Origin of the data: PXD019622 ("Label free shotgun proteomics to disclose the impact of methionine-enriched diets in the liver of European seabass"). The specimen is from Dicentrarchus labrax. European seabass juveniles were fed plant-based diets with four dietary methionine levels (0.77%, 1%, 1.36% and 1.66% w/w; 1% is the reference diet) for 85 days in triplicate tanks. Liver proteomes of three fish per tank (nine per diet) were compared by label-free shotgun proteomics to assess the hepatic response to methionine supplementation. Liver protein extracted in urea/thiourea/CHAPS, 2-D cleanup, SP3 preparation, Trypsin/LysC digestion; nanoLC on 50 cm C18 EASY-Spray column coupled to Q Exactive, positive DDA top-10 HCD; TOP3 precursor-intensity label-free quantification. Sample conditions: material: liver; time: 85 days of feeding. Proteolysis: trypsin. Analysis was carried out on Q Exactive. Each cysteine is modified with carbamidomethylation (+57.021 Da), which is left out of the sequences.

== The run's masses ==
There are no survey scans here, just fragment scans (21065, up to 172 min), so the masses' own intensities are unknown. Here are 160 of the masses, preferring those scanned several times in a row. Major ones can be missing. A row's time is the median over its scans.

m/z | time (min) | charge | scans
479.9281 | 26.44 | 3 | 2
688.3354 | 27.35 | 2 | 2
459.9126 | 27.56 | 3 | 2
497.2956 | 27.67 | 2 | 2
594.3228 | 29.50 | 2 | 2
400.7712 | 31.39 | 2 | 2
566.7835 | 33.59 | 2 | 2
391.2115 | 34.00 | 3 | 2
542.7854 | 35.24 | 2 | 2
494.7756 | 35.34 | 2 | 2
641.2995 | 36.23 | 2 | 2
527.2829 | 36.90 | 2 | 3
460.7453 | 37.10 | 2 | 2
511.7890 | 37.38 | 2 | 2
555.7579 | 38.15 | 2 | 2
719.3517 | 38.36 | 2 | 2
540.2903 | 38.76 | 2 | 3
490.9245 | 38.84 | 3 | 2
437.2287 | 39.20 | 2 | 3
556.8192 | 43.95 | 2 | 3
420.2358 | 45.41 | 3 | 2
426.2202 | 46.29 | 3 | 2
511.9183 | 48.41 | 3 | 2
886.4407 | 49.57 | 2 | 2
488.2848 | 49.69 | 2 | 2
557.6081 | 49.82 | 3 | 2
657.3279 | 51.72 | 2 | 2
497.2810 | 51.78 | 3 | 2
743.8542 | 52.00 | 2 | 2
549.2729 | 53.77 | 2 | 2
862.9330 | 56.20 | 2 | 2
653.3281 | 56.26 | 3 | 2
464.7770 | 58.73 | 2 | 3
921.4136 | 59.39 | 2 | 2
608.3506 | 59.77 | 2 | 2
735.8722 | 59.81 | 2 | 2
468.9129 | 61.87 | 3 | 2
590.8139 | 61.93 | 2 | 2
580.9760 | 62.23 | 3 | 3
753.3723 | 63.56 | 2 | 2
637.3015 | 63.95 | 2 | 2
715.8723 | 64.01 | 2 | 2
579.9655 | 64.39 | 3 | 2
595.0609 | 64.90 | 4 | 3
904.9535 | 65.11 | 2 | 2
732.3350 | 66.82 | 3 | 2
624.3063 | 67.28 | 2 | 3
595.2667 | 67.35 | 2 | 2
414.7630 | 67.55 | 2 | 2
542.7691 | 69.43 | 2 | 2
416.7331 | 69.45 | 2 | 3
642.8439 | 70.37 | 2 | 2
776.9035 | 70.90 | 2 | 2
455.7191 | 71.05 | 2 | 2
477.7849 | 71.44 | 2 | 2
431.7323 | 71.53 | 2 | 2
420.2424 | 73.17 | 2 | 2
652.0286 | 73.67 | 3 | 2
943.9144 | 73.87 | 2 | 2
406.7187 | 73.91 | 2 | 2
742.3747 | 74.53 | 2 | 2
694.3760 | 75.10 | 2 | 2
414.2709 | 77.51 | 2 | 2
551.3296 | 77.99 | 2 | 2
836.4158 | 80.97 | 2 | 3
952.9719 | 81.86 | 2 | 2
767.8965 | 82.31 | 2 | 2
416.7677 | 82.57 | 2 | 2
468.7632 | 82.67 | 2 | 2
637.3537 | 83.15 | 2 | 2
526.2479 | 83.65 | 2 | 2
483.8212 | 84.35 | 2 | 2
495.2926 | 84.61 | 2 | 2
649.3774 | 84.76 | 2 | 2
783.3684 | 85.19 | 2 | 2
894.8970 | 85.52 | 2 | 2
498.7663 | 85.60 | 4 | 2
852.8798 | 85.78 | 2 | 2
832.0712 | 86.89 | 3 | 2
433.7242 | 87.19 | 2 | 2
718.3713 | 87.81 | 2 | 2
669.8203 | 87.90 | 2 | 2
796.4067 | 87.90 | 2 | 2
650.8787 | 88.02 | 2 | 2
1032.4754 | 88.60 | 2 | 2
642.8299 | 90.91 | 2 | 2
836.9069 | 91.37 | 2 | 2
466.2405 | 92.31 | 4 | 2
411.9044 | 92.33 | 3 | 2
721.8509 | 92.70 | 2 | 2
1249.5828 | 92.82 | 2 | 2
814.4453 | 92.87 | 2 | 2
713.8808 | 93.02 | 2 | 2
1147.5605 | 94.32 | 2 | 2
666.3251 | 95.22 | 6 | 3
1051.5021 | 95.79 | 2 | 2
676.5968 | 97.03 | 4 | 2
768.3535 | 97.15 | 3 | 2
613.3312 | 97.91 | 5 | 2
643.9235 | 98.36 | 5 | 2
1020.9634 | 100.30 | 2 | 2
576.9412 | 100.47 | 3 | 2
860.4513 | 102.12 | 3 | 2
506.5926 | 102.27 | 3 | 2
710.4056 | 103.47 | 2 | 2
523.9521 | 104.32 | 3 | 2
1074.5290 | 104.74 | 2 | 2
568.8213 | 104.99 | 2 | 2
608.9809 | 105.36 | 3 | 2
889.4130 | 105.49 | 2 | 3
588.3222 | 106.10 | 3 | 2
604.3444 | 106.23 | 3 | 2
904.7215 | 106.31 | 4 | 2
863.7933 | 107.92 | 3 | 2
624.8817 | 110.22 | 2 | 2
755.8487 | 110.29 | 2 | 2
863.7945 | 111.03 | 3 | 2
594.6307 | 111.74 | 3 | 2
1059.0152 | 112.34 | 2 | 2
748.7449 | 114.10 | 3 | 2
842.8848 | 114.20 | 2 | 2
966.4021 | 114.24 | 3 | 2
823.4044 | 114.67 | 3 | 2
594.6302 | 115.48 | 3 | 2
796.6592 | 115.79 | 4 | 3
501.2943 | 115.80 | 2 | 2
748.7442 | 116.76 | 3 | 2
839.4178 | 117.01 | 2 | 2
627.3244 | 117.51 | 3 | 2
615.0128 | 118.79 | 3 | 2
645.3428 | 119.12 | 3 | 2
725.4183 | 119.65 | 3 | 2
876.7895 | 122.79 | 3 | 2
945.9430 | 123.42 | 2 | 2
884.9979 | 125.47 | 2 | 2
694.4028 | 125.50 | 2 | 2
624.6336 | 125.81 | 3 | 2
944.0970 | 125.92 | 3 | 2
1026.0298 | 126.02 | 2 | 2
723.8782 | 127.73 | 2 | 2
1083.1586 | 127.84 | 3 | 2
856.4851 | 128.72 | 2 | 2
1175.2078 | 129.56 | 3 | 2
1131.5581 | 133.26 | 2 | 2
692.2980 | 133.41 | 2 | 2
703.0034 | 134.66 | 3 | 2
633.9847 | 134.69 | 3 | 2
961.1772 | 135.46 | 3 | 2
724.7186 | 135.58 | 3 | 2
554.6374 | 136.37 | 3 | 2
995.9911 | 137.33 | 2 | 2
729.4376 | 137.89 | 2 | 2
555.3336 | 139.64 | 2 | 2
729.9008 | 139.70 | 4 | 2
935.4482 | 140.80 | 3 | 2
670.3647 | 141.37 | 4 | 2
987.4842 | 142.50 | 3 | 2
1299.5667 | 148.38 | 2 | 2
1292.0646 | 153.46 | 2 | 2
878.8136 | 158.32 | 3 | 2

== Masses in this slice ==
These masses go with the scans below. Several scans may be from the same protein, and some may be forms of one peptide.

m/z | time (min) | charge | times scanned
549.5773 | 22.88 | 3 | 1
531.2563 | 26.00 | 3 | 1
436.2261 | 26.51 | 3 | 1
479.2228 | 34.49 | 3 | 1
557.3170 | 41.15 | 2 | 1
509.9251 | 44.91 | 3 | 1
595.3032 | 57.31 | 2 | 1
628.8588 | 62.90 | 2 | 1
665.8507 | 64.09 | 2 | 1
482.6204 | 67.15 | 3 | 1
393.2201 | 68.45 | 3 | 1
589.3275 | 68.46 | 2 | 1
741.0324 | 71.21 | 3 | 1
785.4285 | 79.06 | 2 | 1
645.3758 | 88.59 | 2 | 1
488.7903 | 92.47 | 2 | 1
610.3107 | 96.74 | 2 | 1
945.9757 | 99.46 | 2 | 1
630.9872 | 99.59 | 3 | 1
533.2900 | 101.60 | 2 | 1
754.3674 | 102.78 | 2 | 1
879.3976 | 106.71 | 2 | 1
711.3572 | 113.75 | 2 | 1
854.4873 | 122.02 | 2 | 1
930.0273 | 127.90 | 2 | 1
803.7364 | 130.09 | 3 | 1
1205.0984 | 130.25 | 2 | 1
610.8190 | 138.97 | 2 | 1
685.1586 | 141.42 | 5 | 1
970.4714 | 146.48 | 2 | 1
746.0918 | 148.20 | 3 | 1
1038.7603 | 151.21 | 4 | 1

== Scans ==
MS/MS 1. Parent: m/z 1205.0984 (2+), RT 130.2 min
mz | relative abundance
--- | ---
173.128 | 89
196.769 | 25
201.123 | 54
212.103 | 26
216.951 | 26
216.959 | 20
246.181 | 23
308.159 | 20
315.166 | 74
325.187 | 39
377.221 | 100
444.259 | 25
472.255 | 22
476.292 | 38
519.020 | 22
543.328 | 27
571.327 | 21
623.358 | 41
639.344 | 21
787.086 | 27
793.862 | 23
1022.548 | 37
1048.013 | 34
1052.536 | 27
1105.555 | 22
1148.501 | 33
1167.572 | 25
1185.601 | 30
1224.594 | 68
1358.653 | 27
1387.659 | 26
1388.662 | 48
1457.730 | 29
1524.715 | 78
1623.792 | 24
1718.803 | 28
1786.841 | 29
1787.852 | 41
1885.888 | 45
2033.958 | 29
Top hit: SINPLGGFVHYGDVTNDFVMVK, 99%
Marked peaks:
ion	m/z
y3	377.221
a2	173.128
y13	1524.715
b3	315.166
y11	1224.594
b2	201.123
y5	623.358
b17 M+1	1787.852
int(INP)	325.187
y4	476.292
b10	1022.548
y19^2	1048.013
b11	1185.601
b17	1786.841
y9	1052.536
y12	1387.659
int(NP)	212.103
y10	1167.572
y14	1623.792
y2	246.181
int(PLGGF)	472.255
int(PLGGFV)	571.327
b7	639.344

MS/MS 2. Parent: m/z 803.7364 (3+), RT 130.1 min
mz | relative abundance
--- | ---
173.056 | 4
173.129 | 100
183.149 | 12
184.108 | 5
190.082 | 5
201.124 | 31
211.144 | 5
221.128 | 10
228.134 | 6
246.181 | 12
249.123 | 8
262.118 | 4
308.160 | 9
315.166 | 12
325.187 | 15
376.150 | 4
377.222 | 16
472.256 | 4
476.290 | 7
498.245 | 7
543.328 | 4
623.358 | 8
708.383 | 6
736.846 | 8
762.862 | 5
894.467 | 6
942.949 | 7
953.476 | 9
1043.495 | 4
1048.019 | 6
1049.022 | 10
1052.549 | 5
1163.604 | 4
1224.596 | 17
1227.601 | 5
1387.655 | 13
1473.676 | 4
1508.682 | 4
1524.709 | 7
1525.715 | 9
Same neutral mass as scan 1, at another charge and at about the same time. Recurring here: that scan's y3, y4, y5, y9, y11, y12, y13 and y19^2.
Top hit: SINPLGGFVHYGDVTNDFVMVK, 99%
Marked peaks:
ion	m/z
a2	173.129
b2	201.124
y11	1224.596
y3	377.222
int(INP)	325.187
y12	1387.655
int(PL-CO)	183.149
b3	315.166
y2	246.181
y8	953.476
y13 M+1	1525.715
y5	623.358
y13	1524.709
y4	476.290
y17^2	942.949
y19^2	1048.019
int(IN)	228.134
y9	1052.549
int(PL)	211.144
y13^2	762.862
int(GD)	173.056
int(GGF)	262.118
int(PLGGF)	472.256

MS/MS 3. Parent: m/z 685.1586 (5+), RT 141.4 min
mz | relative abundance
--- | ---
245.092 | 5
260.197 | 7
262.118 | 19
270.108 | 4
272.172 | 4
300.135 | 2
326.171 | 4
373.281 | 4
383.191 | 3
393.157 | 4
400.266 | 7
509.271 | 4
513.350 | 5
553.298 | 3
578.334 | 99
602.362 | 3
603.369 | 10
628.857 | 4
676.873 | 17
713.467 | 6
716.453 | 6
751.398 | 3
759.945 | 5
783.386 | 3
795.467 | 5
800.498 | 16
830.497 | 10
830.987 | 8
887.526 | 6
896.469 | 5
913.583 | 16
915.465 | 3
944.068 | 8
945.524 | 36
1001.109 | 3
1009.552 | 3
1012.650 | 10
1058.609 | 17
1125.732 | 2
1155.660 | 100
Top hit: FNMLSLDDEDKPHNPMVNAGAIVISSLIKPR, 90%
Marked peaks:
ion	m/z
b2	262.118
y8	913.583
y7	800.498
y9	1012.650
y3	400.266
y6	713.467
y4	513.350
b2-NH3	245.092
b3	393.157
y2	272.172
y10	1125.732
Apparently also in the isolation window: NTPLDNLTELLK, 2+, precursor 685.88. Ions: y2 260.197, y3 373.281, y5 603.369, y6 716.453, y7 830.497, y8 945.524, y9 1058.609, y10 1155.660

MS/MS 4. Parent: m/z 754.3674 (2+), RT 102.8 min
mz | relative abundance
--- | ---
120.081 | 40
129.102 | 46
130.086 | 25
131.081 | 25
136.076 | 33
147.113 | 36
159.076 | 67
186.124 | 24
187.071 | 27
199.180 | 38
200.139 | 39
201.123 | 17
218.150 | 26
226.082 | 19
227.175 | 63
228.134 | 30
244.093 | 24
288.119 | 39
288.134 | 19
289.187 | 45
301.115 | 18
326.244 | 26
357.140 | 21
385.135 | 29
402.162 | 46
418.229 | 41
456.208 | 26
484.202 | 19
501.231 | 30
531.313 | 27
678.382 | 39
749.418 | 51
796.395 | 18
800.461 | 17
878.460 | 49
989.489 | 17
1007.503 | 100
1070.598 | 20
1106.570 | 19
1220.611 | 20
Top hit: TGENVEEAFLEAAK, 99%
Marked peaks:
ion	m/z
y9	1007.503
b2	159.076
y7	749.418
y8	878.460
b4	402.162
y1-H2O	129.102
y3	289.187
y4	418.229
immonium F	120.081
y2-H2O	200.139
y6	678.382
b3	288.119
y1	147.113
b5	501.231
b4-NH3	385.135
int(GE)	187.071
y5	531.313
y2	218.150
a2	131.081
y1-NH3	130.086
int(EN)	244.093
y11	1220.611
int(EN-H2O)	226.082
b5-NH3	484.202
y10	1106.570
int(GEN)	301.115
y9-H2O	989.489
y2-NH3	201.123

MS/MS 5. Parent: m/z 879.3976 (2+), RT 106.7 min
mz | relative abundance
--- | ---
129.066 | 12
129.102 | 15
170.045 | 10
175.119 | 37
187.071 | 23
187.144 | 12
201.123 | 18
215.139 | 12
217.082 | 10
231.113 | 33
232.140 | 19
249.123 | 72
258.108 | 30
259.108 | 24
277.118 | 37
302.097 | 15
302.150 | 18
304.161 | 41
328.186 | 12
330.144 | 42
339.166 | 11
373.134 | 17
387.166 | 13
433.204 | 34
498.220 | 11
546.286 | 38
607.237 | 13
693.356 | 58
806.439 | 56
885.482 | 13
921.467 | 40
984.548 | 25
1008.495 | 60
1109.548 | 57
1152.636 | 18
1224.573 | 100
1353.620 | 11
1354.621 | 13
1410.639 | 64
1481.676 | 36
Top hit: no peptide assigned

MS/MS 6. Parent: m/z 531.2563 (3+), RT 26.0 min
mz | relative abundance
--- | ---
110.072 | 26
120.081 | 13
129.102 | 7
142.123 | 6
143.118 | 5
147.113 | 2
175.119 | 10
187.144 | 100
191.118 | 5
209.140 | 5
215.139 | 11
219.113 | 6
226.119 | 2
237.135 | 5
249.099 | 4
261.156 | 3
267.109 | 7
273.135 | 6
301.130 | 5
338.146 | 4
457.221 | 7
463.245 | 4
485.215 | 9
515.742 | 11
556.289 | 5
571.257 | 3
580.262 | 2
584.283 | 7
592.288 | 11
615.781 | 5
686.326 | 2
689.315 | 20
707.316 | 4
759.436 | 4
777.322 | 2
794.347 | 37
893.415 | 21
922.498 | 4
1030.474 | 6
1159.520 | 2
Top hit: TIFAEHVSDECKR, 99%
Marked peaks:
ion	m/z
a2	187.144
y6	794.347
immonium H	110.072
y7	893.415
y11^2	689.315
immonium F	120.081
b2	215.139
y8^2	515.742
y4	592.288
y1	175.119
int(FAEH)	485.215
int(EH)	267.109
int(FA)	219.113
y8	1030.474
y10^2	615.781
int(HV-CO)	209.140
int(HV)	237.135
int(FA-CO)	191.118
int(AEH)	338.146
int(EH-H2O)	249.099
y3	463.245
y5	707.316
y9-H2O^2	571.257
y9^2	580.262
y6-NH3	777.322
y9	1159.520

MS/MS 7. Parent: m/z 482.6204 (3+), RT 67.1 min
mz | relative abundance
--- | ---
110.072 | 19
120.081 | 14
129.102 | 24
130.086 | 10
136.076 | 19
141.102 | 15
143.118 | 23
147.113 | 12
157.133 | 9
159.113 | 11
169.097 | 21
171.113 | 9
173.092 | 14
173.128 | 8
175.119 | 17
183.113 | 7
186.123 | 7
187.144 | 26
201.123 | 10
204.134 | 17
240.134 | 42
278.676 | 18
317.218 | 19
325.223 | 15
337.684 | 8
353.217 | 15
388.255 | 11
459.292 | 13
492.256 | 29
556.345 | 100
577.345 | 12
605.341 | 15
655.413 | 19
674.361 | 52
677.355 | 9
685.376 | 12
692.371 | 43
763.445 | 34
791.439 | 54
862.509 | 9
Top hit: RYTAISVVPAALGK, 99%
Marked peaks:
ion	m/z
y6	556.345
b7	791.439
b6-H2O	674.361
b6	692.371
int(PAA)	240.134
a7	763.445
b4	492.256
y1-H2O	129.102
int(LG-CO)	143.118
int(PA)	169.097
y3	317.218
immonium Y	136.076
y7	655.413
y6^2	278.676
y2	204.134
int(PA-CO)	141.102
int(PAAL)	353.217
b5	605.341
int(TA)	173.092
y5	459.292
a5	577.345
y1	147.113
y4	388.255
y3^2	159.113
y1-NH3	130.086
int(IS)	201.123
int(LG)	171.113
int(IS-CO)	173.128
b6-H2O^2	337.684
int(IS-H2O)	183.113
y2-H2O	186.123

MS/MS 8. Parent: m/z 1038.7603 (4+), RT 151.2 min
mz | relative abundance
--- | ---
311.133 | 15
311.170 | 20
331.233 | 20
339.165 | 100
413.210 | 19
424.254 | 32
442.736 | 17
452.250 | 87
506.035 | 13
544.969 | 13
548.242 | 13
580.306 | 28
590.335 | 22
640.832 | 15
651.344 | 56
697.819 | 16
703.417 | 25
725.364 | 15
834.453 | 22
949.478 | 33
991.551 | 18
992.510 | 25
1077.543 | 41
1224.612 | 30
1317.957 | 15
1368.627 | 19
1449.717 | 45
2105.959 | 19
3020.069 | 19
Top hit: [Gln->pyro-Glu]-QNLLQAAGNVGQASGELLSHIGETDTDPQFQDMLMQLAK, 90%
Marked peaks:
ion	m/z
b3	339.165
b4	452.250
b6	651.344
y12	1449.717
y9	1077.543
y8	949.478
a4	424.254
y10	1224.612
b5	580.306
b10	992.510
y6	703.417
y7	834.453
y5	590.335
y3	331.233
a3	311.170
y12^2	725.364

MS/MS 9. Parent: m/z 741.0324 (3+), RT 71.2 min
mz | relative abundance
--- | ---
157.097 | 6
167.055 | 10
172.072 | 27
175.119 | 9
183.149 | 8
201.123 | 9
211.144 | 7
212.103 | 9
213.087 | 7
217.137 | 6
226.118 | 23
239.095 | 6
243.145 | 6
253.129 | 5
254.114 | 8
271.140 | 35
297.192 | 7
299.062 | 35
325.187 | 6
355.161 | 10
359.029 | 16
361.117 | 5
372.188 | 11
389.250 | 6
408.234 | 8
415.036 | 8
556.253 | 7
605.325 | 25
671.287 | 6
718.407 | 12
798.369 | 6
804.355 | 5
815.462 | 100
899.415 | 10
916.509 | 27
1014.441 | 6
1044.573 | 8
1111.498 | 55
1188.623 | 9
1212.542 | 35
Top hit: VGSVTCEATQGSQTPLSETLR, 99%
Marked peaks:
ion	m/z
y7	815.462
y8	916.509
y5	605.325
b3-H2O	226.118
y6	718.407
int(VT)	201.123
y1	175.119
y11	1188.623
int(PL-CO)	183.149
y7^2	408.234
y9	1044.573
int(PL)	211.144
y3	389.250
b4-H2O	325.187
b2	157.097
b8	804.355
int(CEA)	361.117

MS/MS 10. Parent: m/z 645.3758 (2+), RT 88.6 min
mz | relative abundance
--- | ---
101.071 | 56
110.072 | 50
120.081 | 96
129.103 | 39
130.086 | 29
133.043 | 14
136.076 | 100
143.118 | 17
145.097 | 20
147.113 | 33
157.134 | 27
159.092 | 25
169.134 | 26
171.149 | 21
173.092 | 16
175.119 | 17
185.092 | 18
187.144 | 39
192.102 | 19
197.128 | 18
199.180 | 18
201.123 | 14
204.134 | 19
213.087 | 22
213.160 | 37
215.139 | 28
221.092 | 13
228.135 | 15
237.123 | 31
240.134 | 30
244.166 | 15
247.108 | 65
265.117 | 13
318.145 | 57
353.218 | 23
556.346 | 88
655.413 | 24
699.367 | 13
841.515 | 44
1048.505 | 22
Relative to scan 7, this peptide measures about 156.10 Da lighter. Shared peaks include scan 7's y1, y2, y6 and y7.
Top hit: YTAISVVPAALGK, 99%
Marked peaks:
ion	m/z
immonium Y	136.076
y6	556.346
b2-H2O	247.108
b3-H2O	318.145
y9	841.515
y1-H2O	129.103
y1	147.113
a2	237.123
int(PAA)	240.134
y1-NH3	130.086
y7	655.413
int(PAAL)	353.218
y2	204.134
b2	265.117

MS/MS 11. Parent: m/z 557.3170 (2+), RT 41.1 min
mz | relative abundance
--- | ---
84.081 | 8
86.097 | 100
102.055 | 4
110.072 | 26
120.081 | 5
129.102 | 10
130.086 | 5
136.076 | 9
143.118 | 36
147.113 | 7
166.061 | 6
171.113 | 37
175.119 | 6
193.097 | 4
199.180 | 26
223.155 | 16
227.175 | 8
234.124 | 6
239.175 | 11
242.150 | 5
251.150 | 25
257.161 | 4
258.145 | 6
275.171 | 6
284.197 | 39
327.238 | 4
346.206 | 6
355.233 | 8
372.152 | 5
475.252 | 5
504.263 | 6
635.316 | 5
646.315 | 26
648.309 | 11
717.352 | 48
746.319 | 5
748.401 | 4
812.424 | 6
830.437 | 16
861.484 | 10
Top hit: GILIAGNEAQK, 99%
Marked peaks:
ion	m/z
immonium L/I	86.097
y7	717.352
b3	284.197
b2	171.113
a2	143.118
y6	646.315
int(IL-CO)	199.180
y8	830.437
y1-H2O	129.102
immonium K-NH3	84.081
int(IL)	227.175
int(LIAG)	355.233
y1	147.113
y2	275.171
y2-NH3	258.145
y3	346.206
y8-H2O	812.424
y1-NH3	130.086
int(IAG)	242.150
int(AGNE)	372.152
y4	475.252
immonium E	102.055
y2-H2O	257.161

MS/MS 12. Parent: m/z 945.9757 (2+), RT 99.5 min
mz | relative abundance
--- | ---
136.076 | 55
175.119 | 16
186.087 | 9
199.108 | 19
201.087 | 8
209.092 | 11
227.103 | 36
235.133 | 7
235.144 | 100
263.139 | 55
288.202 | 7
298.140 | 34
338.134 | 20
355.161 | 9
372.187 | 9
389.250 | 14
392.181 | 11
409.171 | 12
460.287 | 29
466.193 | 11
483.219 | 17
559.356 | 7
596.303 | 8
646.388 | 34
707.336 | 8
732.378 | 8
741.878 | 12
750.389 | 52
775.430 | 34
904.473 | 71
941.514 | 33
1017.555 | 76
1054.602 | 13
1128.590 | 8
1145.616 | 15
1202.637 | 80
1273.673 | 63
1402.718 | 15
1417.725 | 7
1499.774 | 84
Top hit: YVEPEAGQLEESVATLR, 99%
Marked peaks:
ion	m/z
a2	235.144
y14	1499.774
y11	1202.637
y9	1017.555
y8	904.473
y12	1273.673
b2	263.139
immonium Y	136.076
y14^2	750.389
int(EP)	227.103
y6	646.388
int(PEA)	298.140
y7	775.430
y4	460.287
int(EP-CO)	199.108
int(PEAGQ)	483.219
y1	175.119
y10	1145.616
y13	1402.718
y3	389.250
y14-NH3^2	741.878
int(EP-H2O)	209.092
b3	392.181
int(GQ)	186.087
int(PEAG)	355.161
int(PEAGQL)	596.303
y10-NH3	1128.590
int(EA)	201.087
y2	288.202
y5	559.356

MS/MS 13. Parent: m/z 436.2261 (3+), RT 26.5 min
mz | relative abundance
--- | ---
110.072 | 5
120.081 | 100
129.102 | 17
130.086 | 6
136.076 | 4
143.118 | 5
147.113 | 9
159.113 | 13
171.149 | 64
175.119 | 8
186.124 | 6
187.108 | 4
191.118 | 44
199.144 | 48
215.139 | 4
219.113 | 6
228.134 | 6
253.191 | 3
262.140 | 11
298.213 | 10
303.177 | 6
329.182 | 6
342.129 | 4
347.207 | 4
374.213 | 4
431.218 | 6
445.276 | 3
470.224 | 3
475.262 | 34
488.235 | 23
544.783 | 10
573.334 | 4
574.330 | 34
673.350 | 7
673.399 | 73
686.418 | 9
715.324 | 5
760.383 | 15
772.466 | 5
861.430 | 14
Top hit: AFGGITSGKPEDK, 99%
Marked peaks:
ion	m/z
immonium F	120.081
a2	191.118
y4	488.235
y1-H2O	129.102
y7	760.383
y8	861.430
y2	262.140
y11^2	544.783
y1	147.113
y6	673.350
int(GGI)	228.134
b2	219.113
y1-NH3	130.086
y8^2	431.218
int(GGIT)	329.182
int(PED)	342.129
y4-H2O	470.224

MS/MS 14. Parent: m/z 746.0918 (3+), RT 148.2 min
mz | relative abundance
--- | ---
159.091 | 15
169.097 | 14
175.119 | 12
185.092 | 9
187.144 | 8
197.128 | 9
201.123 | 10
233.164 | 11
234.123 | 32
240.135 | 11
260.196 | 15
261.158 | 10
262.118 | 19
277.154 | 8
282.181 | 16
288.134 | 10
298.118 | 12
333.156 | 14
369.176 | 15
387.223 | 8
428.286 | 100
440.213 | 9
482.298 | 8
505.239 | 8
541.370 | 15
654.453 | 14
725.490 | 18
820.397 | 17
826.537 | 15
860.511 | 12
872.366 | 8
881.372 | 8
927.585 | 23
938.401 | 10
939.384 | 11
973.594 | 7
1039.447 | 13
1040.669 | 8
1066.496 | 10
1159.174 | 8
Top hit: NFATNTLGTYILTTALIPALK, 99%
Marked peaks:
ion	m/z
y4	428.286
a2	234.123
y9	927.585
b2	262.118
y7	725.490
int(IPA)	282.181
y2	260.196
y5	541.370
y8	826.537
b3	333.156
y6	654.453
int(PA)	169.097
int(YI)	277.154
y10	1040.669
int(LTTA)	387.223

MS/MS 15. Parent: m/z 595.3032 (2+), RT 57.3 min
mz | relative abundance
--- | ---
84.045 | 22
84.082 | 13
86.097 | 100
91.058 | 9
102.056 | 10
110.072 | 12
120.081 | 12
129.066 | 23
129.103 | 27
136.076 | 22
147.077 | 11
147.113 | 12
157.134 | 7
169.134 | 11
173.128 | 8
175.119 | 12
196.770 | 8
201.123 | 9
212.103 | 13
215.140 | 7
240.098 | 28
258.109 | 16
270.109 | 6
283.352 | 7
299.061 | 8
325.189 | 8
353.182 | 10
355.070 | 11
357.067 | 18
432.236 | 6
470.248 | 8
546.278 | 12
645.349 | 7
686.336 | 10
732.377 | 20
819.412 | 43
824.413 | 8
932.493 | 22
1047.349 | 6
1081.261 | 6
Top hit: EQLSSVNWAR, 99%
Marked peaks:
ion	m/z
immonium L/I	86.097
y7	819.412
b2-H2O	240.098
immonium E-H2O	84.045
y8	932.493
y6	732.377
b2	258.109
y1	175.119
y4	546.278
a1	102.056
b3-H2O	353.182
int(LS)	201.123
int(LS-CO)	173.128
y5	645.349
y3	432.236

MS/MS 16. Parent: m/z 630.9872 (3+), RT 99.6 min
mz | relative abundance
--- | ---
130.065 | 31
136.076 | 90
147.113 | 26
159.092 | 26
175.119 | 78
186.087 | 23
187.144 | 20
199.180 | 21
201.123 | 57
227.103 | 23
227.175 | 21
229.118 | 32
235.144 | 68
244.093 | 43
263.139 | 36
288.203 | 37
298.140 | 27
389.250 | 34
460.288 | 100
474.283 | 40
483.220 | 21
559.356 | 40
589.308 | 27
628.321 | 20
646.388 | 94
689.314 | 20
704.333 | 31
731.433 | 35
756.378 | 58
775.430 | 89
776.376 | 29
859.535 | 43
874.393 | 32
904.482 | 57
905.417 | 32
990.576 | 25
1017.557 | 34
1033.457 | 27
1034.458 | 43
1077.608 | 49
The same neutral mass as scan 12, in a different charge state and at about the same time. Recurring here: that scan's y1, y2, y3, y4, y5, y6, y7 and y9.
Top hit: YVEPEAGQLEESVATLR, 99%
Marked peaks:
ion	m/z
y4	460.288
y6	646.388
immonium Y	136.076
y7	775.430
y1	175.119
a2	235.144
int(VE-CO)	201.123
y5	559.356
y2	288.203
b2	263.139
y3	389.250
y9	1017.557
int(VE)	229.118
b8	874.393
int(PEA)	298.140
int(EP)	227.103
int(GQ)	186.087
int(PEAGQ)	483.220
b6	689.314

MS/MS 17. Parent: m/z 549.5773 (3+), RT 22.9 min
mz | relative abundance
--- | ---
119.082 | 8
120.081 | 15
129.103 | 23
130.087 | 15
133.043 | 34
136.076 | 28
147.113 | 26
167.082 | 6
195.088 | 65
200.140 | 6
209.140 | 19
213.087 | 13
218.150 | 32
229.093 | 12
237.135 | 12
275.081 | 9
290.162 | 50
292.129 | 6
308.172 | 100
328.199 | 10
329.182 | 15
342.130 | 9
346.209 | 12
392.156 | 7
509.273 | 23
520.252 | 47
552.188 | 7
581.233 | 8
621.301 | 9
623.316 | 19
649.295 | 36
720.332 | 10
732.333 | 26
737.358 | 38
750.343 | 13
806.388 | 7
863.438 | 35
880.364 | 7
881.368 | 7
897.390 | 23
Top hit: not identified

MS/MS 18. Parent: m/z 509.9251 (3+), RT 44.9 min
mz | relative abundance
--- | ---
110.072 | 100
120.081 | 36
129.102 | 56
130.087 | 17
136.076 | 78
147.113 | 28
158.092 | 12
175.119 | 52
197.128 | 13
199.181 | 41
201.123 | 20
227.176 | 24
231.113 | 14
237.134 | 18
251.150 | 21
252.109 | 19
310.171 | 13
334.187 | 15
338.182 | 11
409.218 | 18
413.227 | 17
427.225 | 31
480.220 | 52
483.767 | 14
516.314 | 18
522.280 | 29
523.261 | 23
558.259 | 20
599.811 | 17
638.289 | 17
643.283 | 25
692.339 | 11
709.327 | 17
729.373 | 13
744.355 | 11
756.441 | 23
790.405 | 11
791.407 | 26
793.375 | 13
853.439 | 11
Top hit: HNIDYEPVHLYK, 99%
Marked peaks:
ion	m/z
immonium H	110.072
immonium Y	136.076
y1-H2O	129.102
b4	480.220
y1	147.113
b5	643.283
y6	756.441
b2	252.109
y1-NH3	130.087
int(PVH)	334.187
Apparently also in the isolation window: RHEVPPHIYSIADNAYR, 4+, precursor 510.26. Ions: y1 175.119, y2 338.182, y3 409.218, b4 522.280, y4 523.261, y5 638.289, y6 709.327, b7 853.439

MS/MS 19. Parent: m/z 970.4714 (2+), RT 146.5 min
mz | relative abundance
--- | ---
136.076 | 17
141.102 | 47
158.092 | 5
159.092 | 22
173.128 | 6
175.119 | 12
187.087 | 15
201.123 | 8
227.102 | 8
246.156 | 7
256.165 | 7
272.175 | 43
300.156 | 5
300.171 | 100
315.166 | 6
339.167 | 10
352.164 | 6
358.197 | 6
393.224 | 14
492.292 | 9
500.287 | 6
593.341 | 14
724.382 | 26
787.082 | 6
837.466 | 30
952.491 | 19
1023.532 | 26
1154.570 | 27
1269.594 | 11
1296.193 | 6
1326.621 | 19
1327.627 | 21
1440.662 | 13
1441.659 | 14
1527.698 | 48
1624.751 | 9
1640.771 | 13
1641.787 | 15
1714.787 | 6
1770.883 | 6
Top hit: IWISNGDMADIMTVFAR, 99%
Marked peaks:
ion	m/z
b2	300.171
y14	1527.698
a2	272.175
y7	837.466
y10	1154.570
y9	1023.532
y6	724.382
immonium W	159.092
y12 M+1	1327.627
y12	1326.621
y8	952.491
y15 M+1	1641.787
y13 M+1	1441.659
y5	593.341
y3	393.224
y13	1440.662
y15	1640.771
y1	175.119
y11	1269.594
y4	492.292
int(IS)	201.123
y2	246.156
b4	500.287
int(ISN)	315.166
int(IS-CO)	173.128
int(ADI)	300.156
y1-NH3	158.092

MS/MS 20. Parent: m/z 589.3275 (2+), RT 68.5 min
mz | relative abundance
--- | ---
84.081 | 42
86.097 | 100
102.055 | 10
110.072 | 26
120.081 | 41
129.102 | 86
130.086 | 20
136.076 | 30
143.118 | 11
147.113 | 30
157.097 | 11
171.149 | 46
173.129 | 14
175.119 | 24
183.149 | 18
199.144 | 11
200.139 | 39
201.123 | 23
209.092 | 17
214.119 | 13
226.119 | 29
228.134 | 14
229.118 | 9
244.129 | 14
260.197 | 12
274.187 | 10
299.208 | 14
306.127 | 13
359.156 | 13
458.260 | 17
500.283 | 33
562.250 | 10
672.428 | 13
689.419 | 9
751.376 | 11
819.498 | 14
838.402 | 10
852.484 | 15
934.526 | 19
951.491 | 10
Top hit: DKDFAIEVIK, 55%; alternatively DKDFAVEIIK, 30%
Marked peaks (first sequence):
ion	m/z
immonium L/I	86.097
y1-H2O	129.102
immonium K-NH3	84.081
immonium F	120.081
y1	147.113
b2-H2O	226.119
y1-NH3	130.086
y8	934.526
y7	819.498
b2	244.129
y6	672.428
b3	359.156
y2	260.197
immonium E	102.055

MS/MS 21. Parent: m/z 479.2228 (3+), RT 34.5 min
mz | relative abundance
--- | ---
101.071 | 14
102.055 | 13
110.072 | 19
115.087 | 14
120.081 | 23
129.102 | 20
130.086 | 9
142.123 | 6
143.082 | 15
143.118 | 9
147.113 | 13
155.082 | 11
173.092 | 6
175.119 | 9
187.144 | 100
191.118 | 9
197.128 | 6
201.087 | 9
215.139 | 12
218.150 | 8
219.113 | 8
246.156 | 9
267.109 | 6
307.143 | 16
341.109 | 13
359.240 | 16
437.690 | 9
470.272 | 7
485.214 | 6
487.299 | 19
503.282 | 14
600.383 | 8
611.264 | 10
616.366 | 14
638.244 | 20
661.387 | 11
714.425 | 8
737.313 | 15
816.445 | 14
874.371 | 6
Against scan 6, the neutral mass is about 156.10 Da lighter. The peaks in common include scan 6's b2. Moved by the same mass, divided by the ion's charge: scan 6's y3 to 307.143 (y2 here), y6 to 638.244 (y5 here), y7 to 737.313 (y6 here), y8 to 874.371 (y7 here), y8^2 to 437.690 (y7^2 here).
Top hit: TIFAEHVSDECK, 99%
Marked peaks:
ion	m/z
a2	187.144
immonium F	120.081
y5	638.244
y1-H2O	129.102
immonium H	110.072
y2	307.143
y6	737.313
immonium E	102.055
y1	147.113
b2	215.139
y10^2	611.264
int(AE)	201.087
y7^2	437.690
int(FA-CO)	191.118
y1-NH3	130.086
int(FA)	219.113
int(EH)	267.109
int(AE-CO)	173.092
int(FAEH)	485.214
y7	874.371
b2-H2O	197.128
Apparently also in the isolation window: EDNLQLAR, 2+, precursor 479.75. Ions: y1 175.119, y2 246.156, y3 359.240, y4 487.299, y5 600.383, y6 714.425

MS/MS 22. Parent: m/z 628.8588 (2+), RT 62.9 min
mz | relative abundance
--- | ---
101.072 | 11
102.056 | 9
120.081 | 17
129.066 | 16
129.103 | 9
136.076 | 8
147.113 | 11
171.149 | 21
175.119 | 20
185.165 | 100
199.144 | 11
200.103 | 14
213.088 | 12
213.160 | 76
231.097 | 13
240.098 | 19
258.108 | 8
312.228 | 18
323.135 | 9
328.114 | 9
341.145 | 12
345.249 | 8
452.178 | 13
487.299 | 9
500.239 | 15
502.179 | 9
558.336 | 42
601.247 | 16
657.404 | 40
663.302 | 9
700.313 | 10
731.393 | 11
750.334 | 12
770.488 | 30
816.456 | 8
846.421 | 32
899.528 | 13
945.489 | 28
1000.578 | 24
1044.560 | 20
Top hit: LVVVDEQEVVK, 99%
Marked peaks:
ion	m/z
a2	185.165
b2	213.160
y7	846.421
y8	945.489
y9	1044.560
b3	312.228
y1	147.113
immonium Q	101.072
y6	731.393
int(DEQE)	502.179
y1-H2O	129.103
immonium E	102.056
y3	345.249
Apparently also in the isolation window: EQTELVAQALR, 2+, precursor 629.34. Ions: y1 175.119, b2 258.108, y4 487.299, y5 558.336, y6 657.404, y7 770.488, y8 899.528, y9 1000.578

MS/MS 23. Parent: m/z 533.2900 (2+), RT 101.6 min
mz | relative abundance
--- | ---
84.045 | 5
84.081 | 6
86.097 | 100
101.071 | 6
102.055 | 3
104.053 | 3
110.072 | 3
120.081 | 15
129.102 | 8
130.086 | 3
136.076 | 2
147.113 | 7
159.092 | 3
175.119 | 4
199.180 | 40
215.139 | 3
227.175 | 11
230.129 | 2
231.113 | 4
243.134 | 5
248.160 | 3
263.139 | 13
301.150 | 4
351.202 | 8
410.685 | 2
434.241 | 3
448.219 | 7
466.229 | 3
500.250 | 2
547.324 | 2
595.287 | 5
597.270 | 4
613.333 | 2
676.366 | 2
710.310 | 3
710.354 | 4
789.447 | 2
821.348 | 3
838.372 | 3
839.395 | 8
Top hit: IIELMDGFK, 90%
Marked peaks:
ion	m/z
immonium L/I	86.097
a2	199.180
immonium F	120.081
b2	227.175
y7	839.395
y1-H2O	129.102
y3	351.202
y4-H2O	448.219
y1	147.113
immonium K-NH3	84.081
immonium E-H2O	84.045
int(IE)	243.134
y5	597.270
y6	710.354
y1-NH3	130.086
int(IE-CO)	215.139
y4	466.229
immonium M	104.053
immonium E	102.055

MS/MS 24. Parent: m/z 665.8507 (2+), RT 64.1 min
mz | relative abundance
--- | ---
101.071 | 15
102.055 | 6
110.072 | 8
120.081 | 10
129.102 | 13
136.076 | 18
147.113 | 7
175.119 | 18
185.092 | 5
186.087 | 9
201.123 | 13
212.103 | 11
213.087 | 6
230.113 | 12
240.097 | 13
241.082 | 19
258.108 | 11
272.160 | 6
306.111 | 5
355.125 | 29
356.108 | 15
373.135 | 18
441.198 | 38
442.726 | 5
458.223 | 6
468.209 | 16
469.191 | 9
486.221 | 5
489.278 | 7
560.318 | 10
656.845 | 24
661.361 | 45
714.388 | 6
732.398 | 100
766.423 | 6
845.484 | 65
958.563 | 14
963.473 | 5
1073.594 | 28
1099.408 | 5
Top hit: QEDIIATANLSR, 99%
Marked peaks:
ion	m/z
y7	732.398
y8	845.484
y6	661.361
b3-H2O	355.125
y10	1073.594
prec-H2O^2	656.845
b2-NH3	241.082
y1	175.119
b3	373.135
b4-H2O	468.209
a1	101.071
b3-NH3	356.108
y9	958.563
int(LS)	201.123
b2-H2O	240.097
a2	230.113
b2	258.108
y5	560.318
b4-NH3	469.191
int(AN)	186.087
y4	489.278
y7-H2O	714.388
immonium E	102.055
a4	458.223
b4	486.221

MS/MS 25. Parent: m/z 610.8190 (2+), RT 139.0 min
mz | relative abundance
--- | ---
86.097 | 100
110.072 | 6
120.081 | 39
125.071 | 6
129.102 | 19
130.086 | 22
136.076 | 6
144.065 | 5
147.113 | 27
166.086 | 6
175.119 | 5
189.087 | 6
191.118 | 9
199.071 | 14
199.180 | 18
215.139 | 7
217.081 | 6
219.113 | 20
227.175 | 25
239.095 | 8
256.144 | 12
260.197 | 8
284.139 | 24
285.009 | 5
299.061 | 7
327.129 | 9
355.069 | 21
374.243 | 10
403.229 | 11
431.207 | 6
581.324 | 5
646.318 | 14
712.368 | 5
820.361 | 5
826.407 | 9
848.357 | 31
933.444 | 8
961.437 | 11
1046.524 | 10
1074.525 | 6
Top hit: no reliable match

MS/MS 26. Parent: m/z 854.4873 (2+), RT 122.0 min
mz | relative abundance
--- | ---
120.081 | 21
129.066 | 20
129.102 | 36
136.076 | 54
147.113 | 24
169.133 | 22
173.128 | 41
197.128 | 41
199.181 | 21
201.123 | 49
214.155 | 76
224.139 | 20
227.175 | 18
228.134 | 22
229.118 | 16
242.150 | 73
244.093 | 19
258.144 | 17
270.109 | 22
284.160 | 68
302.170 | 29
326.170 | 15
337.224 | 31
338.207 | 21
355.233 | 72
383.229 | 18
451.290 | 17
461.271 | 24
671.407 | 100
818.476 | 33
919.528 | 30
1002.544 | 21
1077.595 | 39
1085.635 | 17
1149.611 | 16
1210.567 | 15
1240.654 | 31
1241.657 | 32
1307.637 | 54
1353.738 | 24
Top hit: QILLYSATFPISVQK, 65%; alternatively QILLYSATFPLSVQK, 30%
Marked peaks (first sequence):
ion	m/z
y6	671.407
a2	214.155
b2	242.150
b3	355.233
immonium Y	136.076
int(IS)	201.123
int(IS-CO)	173.128
y10	1077.595
y1-H2O	129.102
y7	818.476
y11 M+1	1241.657
y11	1240.654
b3-H2O	337.224
y8	919.528
y1	147.113
y4	461.271
y12	1353.738
int(VQ)	228.134
immonium F	120.081
int(IL-CO)	199.181
b3-NH3	338.207
b2-H2O	224.139
int(IL)	227.175
b4-NH3	451.290
y2-NH3	258.144

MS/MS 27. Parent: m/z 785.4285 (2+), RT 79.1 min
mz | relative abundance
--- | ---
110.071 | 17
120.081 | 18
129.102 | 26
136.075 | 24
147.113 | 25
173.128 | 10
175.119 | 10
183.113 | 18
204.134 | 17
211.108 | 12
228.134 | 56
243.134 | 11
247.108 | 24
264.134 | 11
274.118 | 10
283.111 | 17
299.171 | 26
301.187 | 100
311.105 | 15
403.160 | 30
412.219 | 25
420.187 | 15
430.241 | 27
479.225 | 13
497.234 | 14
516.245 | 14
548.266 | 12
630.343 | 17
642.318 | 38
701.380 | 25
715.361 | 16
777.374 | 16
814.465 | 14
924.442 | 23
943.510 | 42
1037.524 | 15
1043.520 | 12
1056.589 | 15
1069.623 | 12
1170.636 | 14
Top hit: LNATNIELATVEPGK, 99%
Marked peaks:
ion	m/z
y3	301.187
b2	228.134
y9	943.510
b3	299.171
y1-H2O	129.102
y4-H2O	412.219
y7	701.380
y1	147.113
y2	204.134
y6	630.343
y10	1056.589
b5-NH3	497.234
y8	814.465
y11	1170.636
b2-NH3	211.108
int(IE)	243.134

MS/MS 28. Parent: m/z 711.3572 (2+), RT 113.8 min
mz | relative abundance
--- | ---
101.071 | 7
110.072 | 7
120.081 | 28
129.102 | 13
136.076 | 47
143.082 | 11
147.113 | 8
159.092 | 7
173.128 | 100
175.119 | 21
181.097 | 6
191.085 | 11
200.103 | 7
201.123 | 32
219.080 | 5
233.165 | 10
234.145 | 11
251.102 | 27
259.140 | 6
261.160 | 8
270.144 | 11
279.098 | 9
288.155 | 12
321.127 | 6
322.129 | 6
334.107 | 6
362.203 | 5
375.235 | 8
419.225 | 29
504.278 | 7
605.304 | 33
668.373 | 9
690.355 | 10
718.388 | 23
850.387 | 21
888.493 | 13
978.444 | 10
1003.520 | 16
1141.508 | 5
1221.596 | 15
Top hit: SISMDGLLWGQSK, 99%
Marked peaks:
ion	m/z
a2	173.128
y5	605.304
b2	201.123
y4	419.225
y6	718.388
y9	1003.520
y11	1221.596
y1-H2O	129.102
y8	888.493
b3	288.155
int(SM-CO)	191.085
y2	234.145
b3-H2O	270.144
y1	147.113
immonium W	159.092
immonium Q	101.071
int(SMD)	334.107
y3	362.203
int(SM)	219.080

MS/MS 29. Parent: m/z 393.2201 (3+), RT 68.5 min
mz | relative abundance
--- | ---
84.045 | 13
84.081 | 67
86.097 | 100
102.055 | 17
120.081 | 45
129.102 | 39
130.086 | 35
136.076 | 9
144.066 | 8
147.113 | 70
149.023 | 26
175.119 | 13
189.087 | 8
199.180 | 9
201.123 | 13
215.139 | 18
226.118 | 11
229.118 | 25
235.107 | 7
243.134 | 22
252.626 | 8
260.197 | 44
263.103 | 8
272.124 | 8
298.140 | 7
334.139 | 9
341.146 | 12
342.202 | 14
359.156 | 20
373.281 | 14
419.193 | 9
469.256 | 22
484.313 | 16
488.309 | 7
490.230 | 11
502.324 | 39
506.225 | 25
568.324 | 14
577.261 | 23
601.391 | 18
Top hit: DKDFAVEIIK, 99%
Marked peaks:
ion	m/z
immonium L/I	86.097
y1	147.113
immonium K-NH3	84.081
immonium F	120.081
y2	260.197
y4	502.324
y1-H2O	129.102
y1-NH3	130.086
b4	506.225
int(VE)	229.118
b5	577.261
int(EI)	243.134
b3	359.156
y5	601.391
int(EI-CO)	215.139
immonium E	102.055
y4-H2O	484.313
int(VEI)	342.202
y3	373.281
immonium E-H2O	84.045
int(VE-CO)	201.123
b3-H2O	341.146
b2-H2O	226.118
int(DFA)	334.139
int(DF)	263.103
int(DF-CO)	235.107

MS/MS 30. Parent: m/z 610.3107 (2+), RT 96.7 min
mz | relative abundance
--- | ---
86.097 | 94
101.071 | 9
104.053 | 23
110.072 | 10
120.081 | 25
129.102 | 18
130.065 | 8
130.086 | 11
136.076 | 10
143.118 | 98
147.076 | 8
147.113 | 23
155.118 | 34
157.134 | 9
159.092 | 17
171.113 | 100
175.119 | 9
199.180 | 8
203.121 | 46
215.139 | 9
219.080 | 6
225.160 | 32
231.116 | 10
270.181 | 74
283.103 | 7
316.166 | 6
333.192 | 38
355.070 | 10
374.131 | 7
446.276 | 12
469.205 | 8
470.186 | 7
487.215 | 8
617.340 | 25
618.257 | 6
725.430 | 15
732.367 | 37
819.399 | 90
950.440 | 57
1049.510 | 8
Top hit: GLVMSN[Deamidated]GNLWK, 99%
Marked peaks:
ion	m/z
b2	171.113
a2	143.118
immonium L/I	86.097
y7	819.399
b3	270.181
y8	950.440
int(VM-CO)	203.121
y2	333.192
y6	732.367
y5	617.340
y1	147.113
immonium M	104.053
y1-H2O	129.102
immonium W	159.092
y3	446.276
y1-NH3	130.086
int(VM)	231.116
y9	1049.510
int(SN[Deamidated]GN)	374.131
y2-NH3	316.166
int(MS)	219.080

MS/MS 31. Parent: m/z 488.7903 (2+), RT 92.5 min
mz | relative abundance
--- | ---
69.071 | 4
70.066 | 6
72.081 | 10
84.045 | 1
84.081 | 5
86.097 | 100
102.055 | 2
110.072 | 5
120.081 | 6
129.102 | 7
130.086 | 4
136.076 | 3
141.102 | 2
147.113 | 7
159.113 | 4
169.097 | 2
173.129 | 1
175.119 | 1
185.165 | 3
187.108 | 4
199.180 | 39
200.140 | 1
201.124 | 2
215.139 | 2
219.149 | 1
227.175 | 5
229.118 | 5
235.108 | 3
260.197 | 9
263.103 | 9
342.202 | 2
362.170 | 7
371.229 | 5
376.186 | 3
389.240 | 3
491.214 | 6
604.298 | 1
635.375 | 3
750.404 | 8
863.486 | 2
Top hit: IIDFVEIK, 99%
Marked peaks:
ion	m/z
immonium L/I	86.097
a2	199.180
immonium V	72.081
int(DF)	263.103
y2	260.197
y6	750.404
int(DFV)	362.170
y1	147.113
y1-H2O	129.102
int(DFVE)	491.214
immonium F	120.081
y3-H2O	371.229
b2	227.175
int(ID)	229.118
immonium K-NH3	84.081
y1-NH3	130.086
int(IDF)	376.186
y5	635.375
y3	389.240
int(DF-CO)	235.108
y7	863.486
immonium E	102.055
int(ID-CO)	201.124
b3	342.202
immonium E-H2O	84.045

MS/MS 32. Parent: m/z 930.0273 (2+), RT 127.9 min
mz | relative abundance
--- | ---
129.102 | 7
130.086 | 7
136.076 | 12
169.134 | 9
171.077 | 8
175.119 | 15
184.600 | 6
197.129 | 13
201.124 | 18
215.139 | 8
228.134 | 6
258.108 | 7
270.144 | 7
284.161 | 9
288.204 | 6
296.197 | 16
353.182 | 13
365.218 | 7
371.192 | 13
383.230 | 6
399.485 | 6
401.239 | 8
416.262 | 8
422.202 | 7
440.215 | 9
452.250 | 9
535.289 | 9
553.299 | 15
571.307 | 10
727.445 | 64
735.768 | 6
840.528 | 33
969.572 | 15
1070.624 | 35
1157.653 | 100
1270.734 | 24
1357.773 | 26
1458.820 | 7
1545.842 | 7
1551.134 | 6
Top hit: SLLSSQLDLLRRNSTR, 90%
Marked peaks:
ion	m/z
b10	1070.624
b2	201.124
b3-H2O	296.197
y1	175.119
b4	401.239
y13	1545.842
y12	1458.820
b4-H2O	383.230

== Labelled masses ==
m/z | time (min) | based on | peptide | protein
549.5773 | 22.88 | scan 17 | no label | -
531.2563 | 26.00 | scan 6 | TIFAEHVSDECKR | rpl3
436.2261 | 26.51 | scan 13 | AFGGITSGKPEDK | acad9
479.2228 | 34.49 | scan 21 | TIFAEHVSDECK | rpl3
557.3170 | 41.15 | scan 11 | GILIAGNEAQK | acad9
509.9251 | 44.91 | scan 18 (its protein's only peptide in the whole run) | HNIDYEPVHLYK | nt5dc3 (rests on one peptide)
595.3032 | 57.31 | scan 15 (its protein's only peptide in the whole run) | EQLSSVNWAR | zfpl1 (rests on one peptide)
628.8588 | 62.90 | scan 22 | LVVVDEQEVVK | prkag1
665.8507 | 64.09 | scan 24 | QEDIIATANLSR | Talin 1 (A0A8C4IDA6)
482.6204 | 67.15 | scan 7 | RYTAISVVPAALGK | prxl2b
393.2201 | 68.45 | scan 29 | DKDFAVEIIK | ppa2
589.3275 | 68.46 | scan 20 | DKDFAIEVIK (uncertain) | -
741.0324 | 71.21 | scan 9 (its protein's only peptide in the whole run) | VGSVTCEATQGSQTPLSETLR | Ig-like domain-containing protein (A0A8C4I410) (rests on one peptide)
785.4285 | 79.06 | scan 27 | LNATNIELATVEPGK | psma5
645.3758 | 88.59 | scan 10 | YTAISVVPAALGK | prxl2b
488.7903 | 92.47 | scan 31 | IIDFVEIK | Cytochrome P450 2J6 (A0A8C4HDW7)
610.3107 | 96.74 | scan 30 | GLVMSN[Deamidated]GNLWK | Cytochrome P450 2J6 (A0A8C4HDW7)
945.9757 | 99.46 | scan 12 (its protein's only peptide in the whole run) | YVEPEAGQLEESVATLR | MICOS complex subunit (A0A8C4EGE2) (rests on one peptide)
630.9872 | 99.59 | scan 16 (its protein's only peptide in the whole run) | YVEPEAGQLEESVATLR | MICOS complex subunit (A0A8C4EGE2) (rests on one peptide)
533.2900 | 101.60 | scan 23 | IIELMDGFK | asmtl
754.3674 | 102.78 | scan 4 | TGENVEEAFLEAAK | Ras-related protein Rab-14 (A0A8P4KE37)
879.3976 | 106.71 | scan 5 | no label | -
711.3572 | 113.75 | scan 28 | SISMDGLLWGQSK | farsb
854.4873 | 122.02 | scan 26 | QILLYSATFPISVQK (I or L uncertain) | RNA helicase (A0A8C4E7A0)
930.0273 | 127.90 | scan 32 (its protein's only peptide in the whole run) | SLLSSQLDLLRRNSTR | timd4 (rests on one peptide)
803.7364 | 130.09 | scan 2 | SINPLGGFVHYGDVTNDFVMVK | rpl3
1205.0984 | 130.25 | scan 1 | SINPLGGFVHYGDVTNDFVMVK | rpl3
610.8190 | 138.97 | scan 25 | no label | -
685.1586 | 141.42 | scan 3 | FNMLSLDDEDKPHNPMVNAGAIVISSLIKPR | gls2b
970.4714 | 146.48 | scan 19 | IWISNGDMADIMTVFAR | acad9
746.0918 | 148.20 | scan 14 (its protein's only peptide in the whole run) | NFATNTLGTYILTTALIPALK | Dehydrogenase/reductase (SDR family) member 12 (A0A8P4G8J7) (rests on one peptide)
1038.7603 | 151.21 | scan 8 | [Gln->pyro-Glu]-QNLLQAAGNVGQASGELLSHIGETDTDPQFQDMLMQLAK | Talin 1 (A0A8C4IDA6)

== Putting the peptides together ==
- Scans 1, 2, 6 and 21: 3 peptides of Large ribosomal subunit protein uL3 (rpl3, A0A8C4I257). These scans cover residues 109-121 and 318-339 of its 408 residues.
- Scans 7 and 10: 2 peptides of Prostamide/prostaglandin F synthase (prxl2b, E6ZFD0). These scans cover residues 107-120 of its 201 residues.
- Scans 8 and 24: 2 peptides of Talin 1 (A0A8C4IDA6). These scans cover residues 661-699 and 2222-2233 of its 2567 residues.
- Scans 11, 13 and 19: 3 peptides of Complex I assembly factor ACAD9, mitochondrial (acad9, A0A8C4E509). These scans cover residues 169-179, 229-245 and 266-278 of its 637 residues.
- Scans 30 and 31: 2 peptides of Cytochrome P450 2J6 (A0A8C4HDW7). These scans cover residues 125-135 and 254-261 of its 501 residues.